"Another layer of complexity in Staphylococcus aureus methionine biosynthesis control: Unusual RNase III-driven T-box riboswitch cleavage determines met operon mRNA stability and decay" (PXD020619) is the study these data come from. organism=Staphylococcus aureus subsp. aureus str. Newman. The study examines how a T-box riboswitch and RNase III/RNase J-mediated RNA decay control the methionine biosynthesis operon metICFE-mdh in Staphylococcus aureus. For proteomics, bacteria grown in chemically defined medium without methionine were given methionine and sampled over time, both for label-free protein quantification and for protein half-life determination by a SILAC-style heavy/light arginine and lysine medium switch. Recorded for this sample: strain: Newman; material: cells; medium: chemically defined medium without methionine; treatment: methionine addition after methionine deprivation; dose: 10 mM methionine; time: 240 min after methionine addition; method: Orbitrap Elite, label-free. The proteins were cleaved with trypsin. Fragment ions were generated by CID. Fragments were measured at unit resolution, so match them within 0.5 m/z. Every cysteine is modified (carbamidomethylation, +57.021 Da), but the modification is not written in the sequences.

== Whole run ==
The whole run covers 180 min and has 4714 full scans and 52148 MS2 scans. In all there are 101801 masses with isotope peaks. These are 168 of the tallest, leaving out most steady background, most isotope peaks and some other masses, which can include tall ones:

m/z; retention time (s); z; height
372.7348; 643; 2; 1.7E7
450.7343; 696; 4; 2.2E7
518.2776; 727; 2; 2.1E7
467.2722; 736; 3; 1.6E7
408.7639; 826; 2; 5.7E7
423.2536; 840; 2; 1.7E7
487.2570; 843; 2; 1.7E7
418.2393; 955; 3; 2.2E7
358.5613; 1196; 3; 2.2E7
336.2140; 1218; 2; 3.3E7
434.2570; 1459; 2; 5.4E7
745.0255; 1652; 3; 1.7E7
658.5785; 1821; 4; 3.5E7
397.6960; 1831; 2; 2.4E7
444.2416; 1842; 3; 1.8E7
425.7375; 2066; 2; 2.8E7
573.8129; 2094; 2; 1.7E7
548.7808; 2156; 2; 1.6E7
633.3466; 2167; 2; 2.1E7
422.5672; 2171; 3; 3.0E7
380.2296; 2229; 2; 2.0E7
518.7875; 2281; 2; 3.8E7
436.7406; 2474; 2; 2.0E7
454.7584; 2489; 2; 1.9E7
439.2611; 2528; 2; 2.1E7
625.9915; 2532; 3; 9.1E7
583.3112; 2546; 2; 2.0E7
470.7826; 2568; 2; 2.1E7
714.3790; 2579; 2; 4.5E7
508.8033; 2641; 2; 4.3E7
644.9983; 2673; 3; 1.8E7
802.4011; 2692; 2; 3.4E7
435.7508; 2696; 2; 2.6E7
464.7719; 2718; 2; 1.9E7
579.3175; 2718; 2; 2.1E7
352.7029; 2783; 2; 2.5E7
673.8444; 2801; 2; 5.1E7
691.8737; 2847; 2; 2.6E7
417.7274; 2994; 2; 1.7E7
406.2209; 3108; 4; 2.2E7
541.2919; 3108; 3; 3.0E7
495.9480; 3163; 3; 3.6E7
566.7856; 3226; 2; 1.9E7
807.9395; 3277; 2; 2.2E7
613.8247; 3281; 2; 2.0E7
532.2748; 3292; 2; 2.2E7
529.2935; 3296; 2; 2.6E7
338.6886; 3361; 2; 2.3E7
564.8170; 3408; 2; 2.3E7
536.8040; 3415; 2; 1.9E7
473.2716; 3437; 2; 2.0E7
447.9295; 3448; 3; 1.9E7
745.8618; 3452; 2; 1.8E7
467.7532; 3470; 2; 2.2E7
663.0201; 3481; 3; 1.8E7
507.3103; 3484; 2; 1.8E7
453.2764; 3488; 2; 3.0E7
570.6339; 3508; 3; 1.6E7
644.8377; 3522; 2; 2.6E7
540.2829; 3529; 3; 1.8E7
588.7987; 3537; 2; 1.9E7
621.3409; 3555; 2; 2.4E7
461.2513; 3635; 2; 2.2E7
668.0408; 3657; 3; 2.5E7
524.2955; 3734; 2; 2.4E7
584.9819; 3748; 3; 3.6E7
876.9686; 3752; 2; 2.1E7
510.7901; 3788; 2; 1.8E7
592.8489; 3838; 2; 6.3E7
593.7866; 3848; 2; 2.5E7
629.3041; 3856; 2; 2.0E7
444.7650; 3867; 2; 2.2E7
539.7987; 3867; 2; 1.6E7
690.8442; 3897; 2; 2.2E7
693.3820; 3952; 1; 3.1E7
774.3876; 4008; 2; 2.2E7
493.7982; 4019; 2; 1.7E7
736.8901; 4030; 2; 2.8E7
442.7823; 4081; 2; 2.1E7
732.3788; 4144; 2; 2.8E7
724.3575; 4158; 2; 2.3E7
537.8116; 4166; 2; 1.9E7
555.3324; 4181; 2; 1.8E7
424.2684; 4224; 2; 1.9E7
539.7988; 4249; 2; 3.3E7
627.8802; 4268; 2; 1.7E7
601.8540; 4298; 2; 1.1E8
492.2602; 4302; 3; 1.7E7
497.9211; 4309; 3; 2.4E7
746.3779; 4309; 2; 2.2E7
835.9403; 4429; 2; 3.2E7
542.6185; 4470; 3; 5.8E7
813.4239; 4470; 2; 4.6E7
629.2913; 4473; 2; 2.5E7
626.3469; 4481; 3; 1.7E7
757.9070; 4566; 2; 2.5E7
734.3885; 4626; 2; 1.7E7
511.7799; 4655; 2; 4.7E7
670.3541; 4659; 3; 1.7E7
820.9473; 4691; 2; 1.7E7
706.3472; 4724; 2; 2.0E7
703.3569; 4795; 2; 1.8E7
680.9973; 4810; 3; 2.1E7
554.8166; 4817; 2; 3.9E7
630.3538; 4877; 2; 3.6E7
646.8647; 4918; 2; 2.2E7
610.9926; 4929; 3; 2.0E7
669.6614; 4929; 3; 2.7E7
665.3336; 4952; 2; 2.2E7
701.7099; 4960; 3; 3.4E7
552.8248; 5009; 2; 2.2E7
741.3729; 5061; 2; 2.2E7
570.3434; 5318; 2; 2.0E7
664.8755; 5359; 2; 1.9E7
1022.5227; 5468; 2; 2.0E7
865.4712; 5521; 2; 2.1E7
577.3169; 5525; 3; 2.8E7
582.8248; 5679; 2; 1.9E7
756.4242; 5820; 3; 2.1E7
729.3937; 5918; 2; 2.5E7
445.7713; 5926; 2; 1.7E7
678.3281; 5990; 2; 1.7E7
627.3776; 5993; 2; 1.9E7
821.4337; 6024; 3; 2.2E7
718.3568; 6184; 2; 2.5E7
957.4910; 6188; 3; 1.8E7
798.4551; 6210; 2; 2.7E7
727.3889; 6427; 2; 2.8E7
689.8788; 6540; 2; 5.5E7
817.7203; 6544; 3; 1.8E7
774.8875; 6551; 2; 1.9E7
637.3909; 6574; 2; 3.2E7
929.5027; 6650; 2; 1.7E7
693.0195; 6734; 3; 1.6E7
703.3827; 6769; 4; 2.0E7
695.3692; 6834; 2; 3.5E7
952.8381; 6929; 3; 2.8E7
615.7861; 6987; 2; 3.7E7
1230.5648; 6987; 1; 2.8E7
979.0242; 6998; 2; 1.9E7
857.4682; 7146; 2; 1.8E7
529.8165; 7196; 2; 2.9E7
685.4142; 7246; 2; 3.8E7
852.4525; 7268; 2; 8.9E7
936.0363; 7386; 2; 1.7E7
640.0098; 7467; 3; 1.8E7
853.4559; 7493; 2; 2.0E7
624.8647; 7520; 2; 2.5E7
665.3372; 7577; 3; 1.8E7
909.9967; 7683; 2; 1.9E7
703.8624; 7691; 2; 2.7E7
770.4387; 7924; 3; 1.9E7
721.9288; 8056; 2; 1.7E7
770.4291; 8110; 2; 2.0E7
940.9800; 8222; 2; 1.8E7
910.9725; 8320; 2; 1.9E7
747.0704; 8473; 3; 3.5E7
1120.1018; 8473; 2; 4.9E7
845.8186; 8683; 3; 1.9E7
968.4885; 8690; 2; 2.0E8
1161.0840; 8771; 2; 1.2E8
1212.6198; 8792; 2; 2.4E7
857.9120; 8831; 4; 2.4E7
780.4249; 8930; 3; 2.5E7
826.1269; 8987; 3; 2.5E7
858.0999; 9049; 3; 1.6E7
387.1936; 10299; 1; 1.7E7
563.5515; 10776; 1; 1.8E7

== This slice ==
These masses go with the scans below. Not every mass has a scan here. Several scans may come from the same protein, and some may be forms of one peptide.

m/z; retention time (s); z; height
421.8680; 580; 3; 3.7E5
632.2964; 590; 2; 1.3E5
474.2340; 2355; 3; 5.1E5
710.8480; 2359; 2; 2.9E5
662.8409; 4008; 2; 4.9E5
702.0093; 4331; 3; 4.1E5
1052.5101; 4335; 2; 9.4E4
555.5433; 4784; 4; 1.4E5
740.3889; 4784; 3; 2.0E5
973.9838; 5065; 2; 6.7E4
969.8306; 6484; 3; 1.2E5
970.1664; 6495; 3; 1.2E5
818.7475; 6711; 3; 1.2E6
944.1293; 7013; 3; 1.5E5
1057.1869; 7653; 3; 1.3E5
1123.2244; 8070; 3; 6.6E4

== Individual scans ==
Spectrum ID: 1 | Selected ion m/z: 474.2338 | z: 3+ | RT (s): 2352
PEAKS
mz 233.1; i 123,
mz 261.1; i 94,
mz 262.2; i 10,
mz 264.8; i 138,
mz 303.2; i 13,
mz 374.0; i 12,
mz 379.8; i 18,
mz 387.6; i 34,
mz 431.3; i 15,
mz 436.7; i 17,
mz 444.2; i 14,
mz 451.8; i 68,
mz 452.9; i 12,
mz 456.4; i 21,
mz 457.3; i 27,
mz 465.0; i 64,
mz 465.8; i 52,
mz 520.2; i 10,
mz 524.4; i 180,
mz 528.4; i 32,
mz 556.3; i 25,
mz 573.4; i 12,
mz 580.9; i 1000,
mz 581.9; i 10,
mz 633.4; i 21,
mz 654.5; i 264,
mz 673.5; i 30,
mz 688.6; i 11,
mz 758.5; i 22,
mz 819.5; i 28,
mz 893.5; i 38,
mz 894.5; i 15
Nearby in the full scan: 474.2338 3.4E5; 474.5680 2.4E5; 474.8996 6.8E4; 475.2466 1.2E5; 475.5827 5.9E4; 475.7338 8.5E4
Peak assignments:
- 233.1: a2
- 261.1: b2
- 264.8: y4++
- 524.4: y8++
- 528.4: y4
- 580.9: y9++
- 654.5: y10++
- 758.5: y6
- 893.5: b7
- 894.5: b7 M+1
Likeliest peptide: IFICEDDPKQR (very strong, 99%)
From: Accessory gene regulator protein A (agrA, P0A0I7)

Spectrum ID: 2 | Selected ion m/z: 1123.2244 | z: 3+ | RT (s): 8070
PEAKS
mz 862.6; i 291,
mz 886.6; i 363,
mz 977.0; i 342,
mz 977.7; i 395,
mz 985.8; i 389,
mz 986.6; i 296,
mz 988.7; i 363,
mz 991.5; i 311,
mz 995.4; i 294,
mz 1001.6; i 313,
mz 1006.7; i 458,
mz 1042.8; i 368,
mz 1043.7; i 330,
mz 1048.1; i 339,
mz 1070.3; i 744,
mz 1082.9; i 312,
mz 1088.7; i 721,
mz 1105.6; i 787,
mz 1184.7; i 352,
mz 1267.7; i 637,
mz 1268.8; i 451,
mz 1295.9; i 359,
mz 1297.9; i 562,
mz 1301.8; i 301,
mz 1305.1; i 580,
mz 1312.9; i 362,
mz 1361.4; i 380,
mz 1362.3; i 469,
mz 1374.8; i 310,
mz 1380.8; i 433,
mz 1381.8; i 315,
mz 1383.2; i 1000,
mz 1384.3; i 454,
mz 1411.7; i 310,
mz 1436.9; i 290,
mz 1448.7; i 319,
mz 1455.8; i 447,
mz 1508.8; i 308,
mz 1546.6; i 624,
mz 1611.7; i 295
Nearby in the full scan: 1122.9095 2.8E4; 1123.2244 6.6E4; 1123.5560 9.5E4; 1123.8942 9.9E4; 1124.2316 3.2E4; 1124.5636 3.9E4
Peak assignments:
- 862.6: y7
- 977.0: y17++
- 1184.7: b22++
- 1361.4: y24++
- 1546.6: b28++
Likeliest peptide: EMAKEGVFLPPSQFEGTFLSTAHTKEDIEK selected as M+1 (weak, 40%); alternatively INNPTHQLFQFSASDTSVIFEETDGETVLK (very weak, 20%)
From: Glutamate-1-semialdehyde 2,1-aminomutase 1 (hemL1, A6QHK1), if the peptide is right

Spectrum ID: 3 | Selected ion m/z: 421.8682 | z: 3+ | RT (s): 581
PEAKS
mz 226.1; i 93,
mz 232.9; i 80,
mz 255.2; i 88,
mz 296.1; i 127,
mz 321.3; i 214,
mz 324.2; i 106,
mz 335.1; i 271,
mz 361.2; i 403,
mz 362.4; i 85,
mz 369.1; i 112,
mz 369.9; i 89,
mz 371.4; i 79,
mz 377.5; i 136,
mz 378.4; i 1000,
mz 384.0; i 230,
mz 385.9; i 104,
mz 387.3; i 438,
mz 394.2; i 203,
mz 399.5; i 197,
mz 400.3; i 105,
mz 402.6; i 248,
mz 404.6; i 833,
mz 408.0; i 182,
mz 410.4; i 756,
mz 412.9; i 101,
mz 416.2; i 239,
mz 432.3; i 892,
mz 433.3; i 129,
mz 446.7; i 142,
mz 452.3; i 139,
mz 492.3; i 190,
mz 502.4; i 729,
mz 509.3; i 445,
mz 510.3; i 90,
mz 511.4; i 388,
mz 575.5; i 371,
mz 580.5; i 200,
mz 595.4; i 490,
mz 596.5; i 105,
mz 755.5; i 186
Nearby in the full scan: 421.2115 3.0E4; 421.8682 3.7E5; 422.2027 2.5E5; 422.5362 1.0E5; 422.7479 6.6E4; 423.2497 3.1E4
Peak assignments:
- 226.1: b2-NH3
- 255.2: b4++
- 335.1: b5++
- 361.2: y3
- 362.4: y3 M+1
- 378.4: y6++
- 416.2: precursor-H2O+++
- 432.3: y4
- 433.3: y4 M+1
- 446.7: y7++
- 452.3: b7++
- 492.3: b4-NH3
- 509.3: b4
- 510.3: b4 M+1
- 511.4: y8++
- 575.5: y9++
- 595.4: y5
- 596.5: y5 M+1
- 755.5: y6
Likeliest peptide: NKEHCYASVR (very strong, 99%)
From: Accessory gene regulator protein A (agrA, P0A0I7)

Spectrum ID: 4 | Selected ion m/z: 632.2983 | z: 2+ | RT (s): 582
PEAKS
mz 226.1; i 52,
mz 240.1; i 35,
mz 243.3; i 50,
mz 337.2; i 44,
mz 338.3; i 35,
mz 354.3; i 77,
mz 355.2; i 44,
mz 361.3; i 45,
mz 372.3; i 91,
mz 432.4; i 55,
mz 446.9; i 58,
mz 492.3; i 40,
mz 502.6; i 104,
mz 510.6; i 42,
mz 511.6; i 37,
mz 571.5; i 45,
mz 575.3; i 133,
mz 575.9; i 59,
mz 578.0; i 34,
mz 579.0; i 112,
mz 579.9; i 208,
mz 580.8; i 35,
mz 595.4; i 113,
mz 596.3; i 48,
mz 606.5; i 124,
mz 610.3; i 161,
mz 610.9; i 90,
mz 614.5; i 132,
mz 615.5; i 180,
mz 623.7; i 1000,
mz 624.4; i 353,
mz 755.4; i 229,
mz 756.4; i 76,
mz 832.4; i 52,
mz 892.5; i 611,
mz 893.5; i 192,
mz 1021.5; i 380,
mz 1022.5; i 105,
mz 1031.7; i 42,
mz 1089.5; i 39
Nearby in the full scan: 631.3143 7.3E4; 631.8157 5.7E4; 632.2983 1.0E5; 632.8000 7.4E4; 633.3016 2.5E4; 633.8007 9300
The same neutral mass as scan 3, at another charge and at about the same time. Recurring here: scan 3's y3, y4, y5, y6, y7++ and y9++.
Peak assignments:
- 226.1: b2-NH3
- 243.3: b2
- 354.3: b3-H2O
- 361.3: y3
- 372.3: b3
- 432.4: y4
- 446.9: y7++
- 492.3: b4-NH3
- 502.6: y8-H2O++
- 575.3: y9++
- 595.4: y5
- 596.3: y5 M+1
- 623.7: precursor-H2O++
- 755.4: y6
- 756.4: y6 M+1
- 832.4: b6
- 892.5: y7
- 893.5: y7 M+1
- 1021.5: y8
- 1022.5: y8 M+1
- 1089.5: b9
Likeliest peptide: NKEHCYASVR (very strong, 99%)
From: Accessory gene regulator protein A (agrA, P0A0I7)

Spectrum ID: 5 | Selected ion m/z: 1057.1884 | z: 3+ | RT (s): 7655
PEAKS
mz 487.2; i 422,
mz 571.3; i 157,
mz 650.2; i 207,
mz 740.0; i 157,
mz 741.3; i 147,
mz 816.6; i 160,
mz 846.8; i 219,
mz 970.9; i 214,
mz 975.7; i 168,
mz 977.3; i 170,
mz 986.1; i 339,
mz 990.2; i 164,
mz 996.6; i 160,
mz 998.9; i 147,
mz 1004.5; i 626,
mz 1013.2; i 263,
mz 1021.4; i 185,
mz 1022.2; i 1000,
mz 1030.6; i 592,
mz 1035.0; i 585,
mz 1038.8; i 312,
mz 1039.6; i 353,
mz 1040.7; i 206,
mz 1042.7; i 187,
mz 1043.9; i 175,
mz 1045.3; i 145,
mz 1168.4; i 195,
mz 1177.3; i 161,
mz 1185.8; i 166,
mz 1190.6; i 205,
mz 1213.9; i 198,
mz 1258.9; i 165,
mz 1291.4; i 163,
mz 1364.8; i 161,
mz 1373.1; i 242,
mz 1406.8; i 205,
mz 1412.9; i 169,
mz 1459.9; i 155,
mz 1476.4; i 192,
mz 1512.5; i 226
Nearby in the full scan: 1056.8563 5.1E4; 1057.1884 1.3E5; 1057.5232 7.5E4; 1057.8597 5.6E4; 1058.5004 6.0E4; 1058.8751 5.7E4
Peak assignments: no assignments
Likeliest peptide: unassigned

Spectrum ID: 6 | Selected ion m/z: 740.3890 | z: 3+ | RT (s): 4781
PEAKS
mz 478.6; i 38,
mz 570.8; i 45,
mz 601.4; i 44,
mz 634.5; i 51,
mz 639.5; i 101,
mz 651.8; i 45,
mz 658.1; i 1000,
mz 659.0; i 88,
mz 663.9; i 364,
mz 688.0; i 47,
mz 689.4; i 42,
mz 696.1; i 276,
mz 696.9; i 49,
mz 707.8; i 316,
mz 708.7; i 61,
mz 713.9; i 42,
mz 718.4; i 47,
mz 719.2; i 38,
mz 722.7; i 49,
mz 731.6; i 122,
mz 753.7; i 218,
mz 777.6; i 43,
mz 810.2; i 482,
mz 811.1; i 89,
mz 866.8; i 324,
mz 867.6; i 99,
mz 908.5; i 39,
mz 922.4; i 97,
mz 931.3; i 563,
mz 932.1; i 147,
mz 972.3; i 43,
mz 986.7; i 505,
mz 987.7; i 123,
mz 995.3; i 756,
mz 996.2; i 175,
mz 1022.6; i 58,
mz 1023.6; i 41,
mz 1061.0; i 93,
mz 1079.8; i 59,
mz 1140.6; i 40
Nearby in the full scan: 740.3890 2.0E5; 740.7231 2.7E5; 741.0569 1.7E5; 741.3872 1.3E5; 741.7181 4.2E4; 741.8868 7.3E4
Peak assignments:
- 570.8: y10++
- 601.4: b5
- 639.5: y11++
- 663.9: y17+++
- 689.4: y6
- 696.1: y12++
- 707.8: y18+++
- 753.7: y13++
- 810.2: y14++
- 866.8: y15++
- 922.4: y16-H2O++ or y16-NH3++
- 931.3: y16++
- 995.3: y17++
- 1061.0: y18++
- 1079.8: b9
- 1140.6: y10
Likeliest peptide: VMQELLDIHGQHETQSLLK (very strong, 99%)
From: DNA repair protein RecN (recN, A0A0H3KCW4)

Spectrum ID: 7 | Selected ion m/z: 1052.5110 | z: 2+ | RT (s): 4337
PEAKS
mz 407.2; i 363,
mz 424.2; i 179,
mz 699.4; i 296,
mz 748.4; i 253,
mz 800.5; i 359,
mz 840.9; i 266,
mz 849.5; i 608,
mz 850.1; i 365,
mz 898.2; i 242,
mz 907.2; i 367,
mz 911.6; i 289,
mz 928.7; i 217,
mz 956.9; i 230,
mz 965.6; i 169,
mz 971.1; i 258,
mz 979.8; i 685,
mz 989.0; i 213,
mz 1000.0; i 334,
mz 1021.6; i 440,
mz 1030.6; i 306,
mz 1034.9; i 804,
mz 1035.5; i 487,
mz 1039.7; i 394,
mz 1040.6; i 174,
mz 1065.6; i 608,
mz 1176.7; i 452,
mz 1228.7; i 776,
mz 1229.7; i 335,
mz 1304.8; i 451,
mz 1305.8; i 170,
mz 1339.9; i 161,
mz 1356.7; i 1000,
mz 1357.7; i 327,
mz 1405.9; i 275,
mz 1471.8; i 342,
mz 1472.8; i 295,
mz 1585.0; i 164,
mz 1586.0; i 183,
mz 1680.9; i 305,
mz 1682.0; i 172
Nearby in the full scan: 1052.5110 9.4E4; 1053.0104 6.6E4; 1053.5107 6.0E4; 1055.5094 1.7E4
Peak assignments:
- 407.2: b3
- 424.2: y3
- 699.4: y5
- 748.4: b6
- 800.5: y6
- 849.5: y13++
- 898.2: b14++ or y14-H2O++
- 907.2: y14++
- 911.6: y7-NH3
- 928.7: y7
- 971.1: y15++
- 979.8: b15++
- 1021.6: b8-H2O
- 1039.7: b8
- 1040.6: b8 M+1
- 1065.6: y8
- 1176.7: b9
- 1228.7: y9
- 1229.7: y9 M+1
- 1304.8: b10
- 1305.8: b10 M+1
- 1356.7: y10
- 1357.7: y10 M+1
- 1405.9: b11
- 1471.8: y11
- 1472.8: y11 M+1
- 1585.0: y12
- 1586.0: y12 M+1
- 1680.9: b13
- 1682.0: b13 M+1
Likeliest peptide: YQDLLDKYHQTFQNYK (very strong, 99%)
From: DNA repair protein RecN (recN, A0A0H3KCW4)

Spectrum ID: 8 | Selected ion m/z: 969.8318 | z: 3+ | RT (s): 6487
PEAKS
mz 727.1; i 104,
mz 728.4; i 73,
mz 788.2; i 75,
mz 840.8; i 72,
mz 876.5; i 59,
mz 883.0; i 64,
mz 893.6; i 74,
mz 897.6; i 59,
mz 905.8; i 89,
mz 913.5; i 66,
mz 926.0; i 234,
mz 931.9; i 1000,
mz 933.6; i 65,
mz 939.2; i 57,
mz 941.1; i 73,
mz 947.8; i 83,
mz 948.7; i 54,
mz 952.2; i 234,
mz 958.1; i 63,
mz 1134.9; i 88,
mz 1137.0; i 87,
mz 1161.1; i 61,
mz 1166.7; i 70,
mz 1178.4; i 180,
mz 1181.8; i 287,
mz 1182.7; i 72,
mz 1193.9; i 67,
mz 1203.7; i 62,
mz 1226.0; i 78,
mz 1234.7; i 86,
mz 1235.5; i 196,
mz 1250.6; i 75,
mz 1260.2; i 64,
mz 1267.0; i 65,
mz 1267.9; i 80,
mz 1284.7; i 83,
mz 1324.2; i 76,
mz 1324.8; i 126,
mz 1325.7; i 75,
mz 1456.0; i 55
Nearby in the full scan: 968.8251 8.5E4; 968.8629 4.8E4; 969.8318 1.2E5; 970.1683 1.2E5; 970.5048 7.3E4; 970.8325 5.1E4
Peak assignments:
- 727.1: y14++
- 876.5: y17++
- 931.9: y26+++ or y18-H2O++
- 941.1: y18++
- 1134.9: y21++
- 1166.7: y11
- 1178.4: y22++
- 1234.7: y23++
- 1324.2: b25++
Likeliest peptide: DPQVISHLHEAIDKGTSFGASTLLENK (strong, 90%)
From: Glutamate-1-semialdehyde 2,1-aminomutase 1 (hemL1, A6QHK1)

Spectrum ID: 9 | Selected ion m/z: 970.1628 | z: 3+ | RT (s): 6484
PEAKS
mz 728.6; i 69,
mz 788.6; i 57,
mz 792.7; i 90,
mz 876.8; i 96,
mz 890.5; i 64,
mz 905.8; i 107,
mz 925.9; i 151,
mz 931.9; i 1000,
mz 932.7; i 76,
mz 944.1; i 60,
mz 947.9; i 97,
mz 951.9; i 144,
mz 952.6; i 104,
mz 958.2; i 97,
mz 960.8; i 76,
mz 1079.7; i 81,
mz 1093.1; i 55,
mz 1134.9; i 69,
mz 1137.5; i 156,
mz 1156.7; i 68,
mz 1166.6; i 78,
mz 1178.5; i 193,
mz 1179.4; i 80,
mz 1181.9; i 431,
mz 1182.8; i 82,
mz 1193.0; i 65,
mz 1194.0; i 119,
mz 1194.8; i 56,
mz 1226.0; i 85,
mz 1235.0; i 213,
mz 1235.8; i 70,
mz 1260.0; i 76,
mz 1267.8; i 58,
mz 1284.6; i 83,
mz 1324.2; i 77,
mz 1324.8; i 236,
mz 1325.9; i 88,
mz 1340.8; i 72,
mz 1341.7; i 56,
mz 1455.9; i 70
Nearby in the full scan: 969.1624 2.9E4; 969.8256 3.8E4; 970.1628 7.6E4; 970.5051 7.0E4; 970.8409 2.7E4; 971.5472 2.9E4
Peak assignments: no assignments
Likeliest peptide: no confident match

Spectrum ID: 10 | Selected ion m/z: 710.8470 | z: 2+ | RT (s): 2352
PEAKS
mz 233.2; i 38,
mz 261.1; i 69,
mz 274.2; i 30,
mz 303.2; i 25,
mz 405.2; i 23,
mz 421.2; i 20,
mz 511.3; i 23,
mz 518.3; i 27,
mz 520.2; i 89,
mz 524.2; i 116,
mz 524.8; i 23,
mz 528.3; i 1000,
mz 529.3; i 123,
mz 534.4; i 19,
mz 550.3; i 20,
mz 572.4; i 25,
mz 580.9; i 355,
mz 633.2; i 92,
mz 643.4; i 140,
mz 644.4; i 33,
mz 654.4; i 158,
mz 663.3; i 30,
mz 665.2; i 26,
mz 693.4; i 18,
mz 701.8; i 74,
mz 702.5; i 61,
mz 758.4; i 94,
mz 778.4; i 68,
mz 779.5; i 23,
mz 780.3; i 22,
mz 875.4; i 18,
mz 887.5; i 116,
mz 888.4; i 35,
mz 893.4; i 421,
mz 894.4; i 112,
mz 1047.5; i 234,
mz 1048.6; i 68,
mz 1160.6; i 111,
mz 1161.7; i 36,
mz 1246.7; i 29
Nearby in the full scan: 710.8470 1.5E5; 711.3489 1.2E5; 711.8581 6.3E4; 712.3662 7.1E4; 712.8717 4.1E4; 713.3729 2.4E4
Same neutral mass as scan 1, in a different charge state and at about the same time. Recurring here: scan 1's b2, b7, y4, y6, y8++, y9++ and y10++.
Peak assignments:
- 233.2: a2
- 261.1: b2
- 303.2: y2
- 511.3: y4-NH3
- 524.2: y8++
- 528.3: y4
- 529.3: y4 M+1
- 534.4: b4
- 580.9: y9++
- 643.4: y5
- 644.4: y5 M+1
- 654.4: y10++
- 663.3: b5
- 758.4: y6
- 778.4: b6
- 779.5: b6 M+1
- 875.4: b7-H2O
- 887.5: y7
- 888.4: y7 M+1
- 893.4: b7
- 894.4: b7 M+1
- 1047.5: y8
- 1048.6: y8 M+1
- 1160.6: y9
- 1161.7: y9 M+1
- 1246.7: b10
Likeliest peptide: IFICEDDPKQR (very strong, 99%)
From: Accessory gene regulator protein A (agrA, P0A0I7)

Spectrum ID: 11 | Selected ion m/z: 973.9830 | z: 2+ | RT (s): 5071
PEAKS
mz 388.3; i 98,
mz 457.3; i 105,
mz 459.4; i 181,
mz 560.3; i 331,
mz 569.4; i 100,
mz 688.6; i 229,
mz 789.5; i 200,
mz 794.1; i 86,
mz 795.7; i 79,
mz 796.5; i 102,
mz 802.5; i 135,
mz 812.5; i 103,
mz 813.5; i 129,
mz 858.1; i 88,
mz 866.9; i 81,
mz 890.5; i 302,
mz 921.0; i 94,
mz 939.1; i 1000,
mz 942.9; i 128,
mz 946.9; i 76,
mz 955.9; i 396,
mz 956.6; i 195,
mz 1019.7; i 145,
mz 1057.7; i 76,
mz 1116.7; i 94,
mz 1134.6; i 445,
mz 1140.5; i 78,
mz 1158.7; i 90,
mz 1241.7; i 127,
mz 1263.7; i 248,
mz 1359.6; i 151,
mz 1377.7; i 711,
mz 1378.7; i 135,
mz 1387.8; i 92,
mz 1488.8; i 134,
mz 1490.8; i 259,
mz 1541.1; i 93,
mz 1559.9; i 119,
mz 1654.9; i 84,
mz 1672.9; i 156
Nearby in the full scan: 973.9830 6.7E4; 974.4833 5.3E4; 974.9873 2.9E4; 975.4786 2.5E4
Peak assignments: no assignments
Likeliest peptide: none found

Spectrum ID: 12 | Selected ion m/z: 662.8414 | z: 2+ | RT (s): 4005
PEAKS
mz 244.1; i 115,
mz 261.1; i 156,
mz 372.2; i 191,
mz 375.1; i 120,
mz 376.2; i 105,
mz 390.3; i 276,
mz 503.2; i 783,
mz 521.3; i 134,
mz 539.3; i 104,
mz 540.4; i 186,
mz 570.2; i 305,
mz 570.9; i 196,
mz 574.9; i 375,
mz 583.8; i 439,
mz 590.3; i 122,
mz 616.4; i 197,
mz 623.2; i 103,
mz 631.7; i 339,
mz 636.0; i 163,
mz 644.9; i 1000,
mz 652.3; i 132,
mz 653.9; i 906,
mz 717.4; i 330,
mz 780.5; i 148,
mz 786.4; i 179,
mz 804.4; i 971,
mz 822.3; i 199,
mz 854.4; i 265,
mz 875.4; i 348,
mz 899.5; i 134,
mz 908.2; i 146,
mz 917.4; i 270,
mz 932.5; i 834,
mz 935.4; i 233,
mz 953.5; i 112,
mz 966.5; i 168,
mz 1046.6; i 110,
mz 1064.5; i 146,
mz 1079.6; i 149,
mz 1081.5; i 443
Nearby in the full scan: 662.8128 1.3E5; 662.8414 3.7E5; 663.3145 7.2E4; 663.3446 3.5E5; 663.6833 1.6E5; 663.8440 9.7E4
Peak assignments:
- 244.1: y2-NH3
- 261.1: y2
- 372.2: y3-H2O
- 375.1: b4-H2O
- 390.3: y3
- 503.2: y4
- 521.3: b6
- 540.4: y10++
- 583.8: y11++
- 590.3: b7-H2O
- 616.4: y5
- 653.9: precursor-H2O++
- 717.4: y6
- 786.4: y7-H2O
- 804.4: y7
- 822.3: b9
- 875.4: y8
- 917.4: b10-H2O
- 932.5: y9
- 935.4: b10
- 1064.5: b11
- 1079.6: y10
Likeliest peptide: GTSFGASTLLENK (very strong, 99%)
From: Glutamate-1-semialdehyde 2,1-aminomutase 1 (hemL1, A6QHK1)

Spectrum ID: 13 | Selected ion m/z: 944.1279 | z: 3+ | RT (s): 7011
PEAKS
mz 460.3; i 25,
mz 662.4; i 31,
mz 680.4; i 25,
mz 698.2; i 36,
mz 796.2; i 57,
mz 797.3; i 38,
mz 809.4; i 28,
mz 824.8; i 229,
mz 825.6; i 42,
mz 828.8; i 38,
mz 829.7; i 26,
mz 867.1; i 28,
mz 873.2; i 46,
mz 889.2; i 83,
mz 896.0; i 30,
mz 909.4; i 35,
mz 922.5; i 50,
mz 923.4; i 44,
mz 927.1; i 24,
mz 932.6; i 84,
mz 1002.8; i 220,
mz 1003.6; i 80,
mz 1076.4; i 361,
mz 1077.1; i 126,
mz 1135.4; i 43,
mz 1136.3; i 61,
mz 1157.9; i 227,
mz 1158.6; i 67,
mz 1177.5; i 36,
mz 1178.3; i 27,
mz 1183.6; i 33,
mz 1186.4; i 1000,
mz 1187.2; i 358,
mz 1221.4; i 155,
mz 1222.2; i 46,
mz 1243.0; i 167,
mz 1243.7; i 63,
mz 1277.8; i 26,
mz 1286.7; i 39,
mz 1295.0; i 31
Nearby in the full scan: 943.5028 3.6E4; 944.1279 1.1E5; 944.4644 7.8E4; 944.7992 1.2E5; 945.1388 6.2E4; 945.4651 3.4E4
Peak assignments:
- 460.3: b5
- 662.4: b7-H2O
- 680.4: b7
- 796.2: y14++
- 809.4: b8-H2O
- 824.8: y15++
- 889.2: y16++
- 922.5: b9-H2O
- 1002.8: y18++
- 1076.4: y19++
- 1157.9: y20++
- 1183.6: b11
- 1186.4: y21++
- 1243.0: y22++
Likeliest peptide: AGSMIGYFLNEGPVTNFEQANKSDLK (strong, 90%)
From: Glutamate-1-semialdehyde 2,1-aminomutase 1 (hemL1, A6QHK1)

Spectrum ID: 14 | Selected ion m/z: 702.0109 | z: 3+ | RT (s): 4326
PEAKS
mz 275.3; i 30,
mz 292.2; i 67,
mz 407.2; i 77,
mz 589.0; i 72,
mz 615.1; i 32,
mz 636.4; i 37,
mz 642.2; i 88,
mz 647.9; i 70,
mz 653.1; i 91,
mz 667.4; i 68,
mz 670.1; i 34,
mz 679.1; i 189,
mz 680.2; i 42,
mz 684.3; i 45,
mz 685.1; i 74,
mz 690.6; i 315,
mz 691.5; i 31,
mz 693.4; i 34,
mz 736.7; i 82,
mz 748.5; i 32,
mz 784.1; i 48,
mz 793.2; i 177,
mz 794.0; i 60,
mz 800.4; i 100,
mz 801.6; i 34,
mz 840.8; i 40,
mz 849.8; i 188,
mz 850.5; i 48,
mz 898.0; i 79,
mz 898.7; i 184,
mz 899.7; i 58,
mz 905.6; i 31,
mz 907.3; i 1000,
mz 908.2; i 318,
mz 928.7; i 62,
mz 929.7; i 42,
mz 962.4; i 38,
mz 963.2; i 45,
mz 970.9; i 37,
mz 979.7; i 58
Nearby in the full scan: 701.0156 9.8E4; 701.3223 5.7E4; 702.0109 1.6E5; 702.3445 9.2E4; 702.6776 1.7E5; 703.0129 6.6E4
The same neutral mass as scan 7, at another charge and at about the same time. Recurring here: scan 7's b6, b15++, y6, y7, y13++ and y14++.
Peak assignments:
- 589.0: b9++
- 653.1: b10++
- 679.1: y10++
- 736.7: y11++
- 748.5: b6
- 793.2: y12++
- 800.4: y6
- 801.6: y6 M+1
- 849.8: y13++
- 907.3: y14++
- 928.7: y7
- 929.7: y7 M+1
- 979.7: b15++
Likeliest peptide: YQDLLDKYHQTFQNYK (very strong, 99%)
From: DNA repair protein RecN (recN, A0A0H3KCW4)

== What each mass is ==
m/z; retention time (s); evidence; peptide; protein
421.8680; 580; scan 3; NKEHCYASVR; agrA
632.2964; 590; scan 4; NKEHCYASVR; agrA
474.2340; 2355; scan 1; IFICEDDPKQR; agrA
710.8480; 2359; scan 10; IFICEDDPKQR; agrA
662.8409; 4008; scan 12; GTSFGASTLLENK; hemL1
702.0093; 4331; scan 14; YQDLLDKYHQTFQNYK; recN
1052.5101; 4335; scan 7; YQDLLDKYHQTFQNYK; recN
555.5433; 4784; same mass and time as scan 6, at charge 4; VMQELLDIHGQHETQSLLK; recN
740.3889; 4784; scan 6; VMQELLDIHGQHETQSLLK; recN
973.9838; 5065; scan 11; unassigned; -
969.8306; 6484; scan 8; DPQVISHLHEAIDKGTSFGASTLLENK; hemL1
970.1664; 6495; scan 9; unassigned; -
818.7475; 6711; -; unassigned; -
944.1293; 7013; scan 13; AGSMIGYFLNEGPVTNFEQANKSDLK; hemL1
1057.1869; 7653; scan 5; unassigned; -
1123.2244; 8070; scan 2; EMAKEGVFLPPSQFEGTFLSTAHTKEDIEK selected as M+1 (only a guess); hemL1, if the peptide is right

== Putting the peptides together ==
- Scans 1, 3, 4 and 10: 2 peptides of Accessory gene regulator protein A (agrA, P0A0I7). These scans cover residues 3-13 and 224-233 of its 238 residues.
- Scans 6, 7 and 14: 2 peptides of DNA repair protein RecN (recN, A0A0H3KCW4). These scans cover residues 121-139 and 155-170 of its 559 residues.
- Scans 8, 12 and 13: 3 peptides of Glutamate-1-semialdehyde 2,1-aminomutase 1 (hemL1, A6QHK1). These scans cover residues 70-96 and 352-377 of its 428 residues. Scan 2 may belong here too.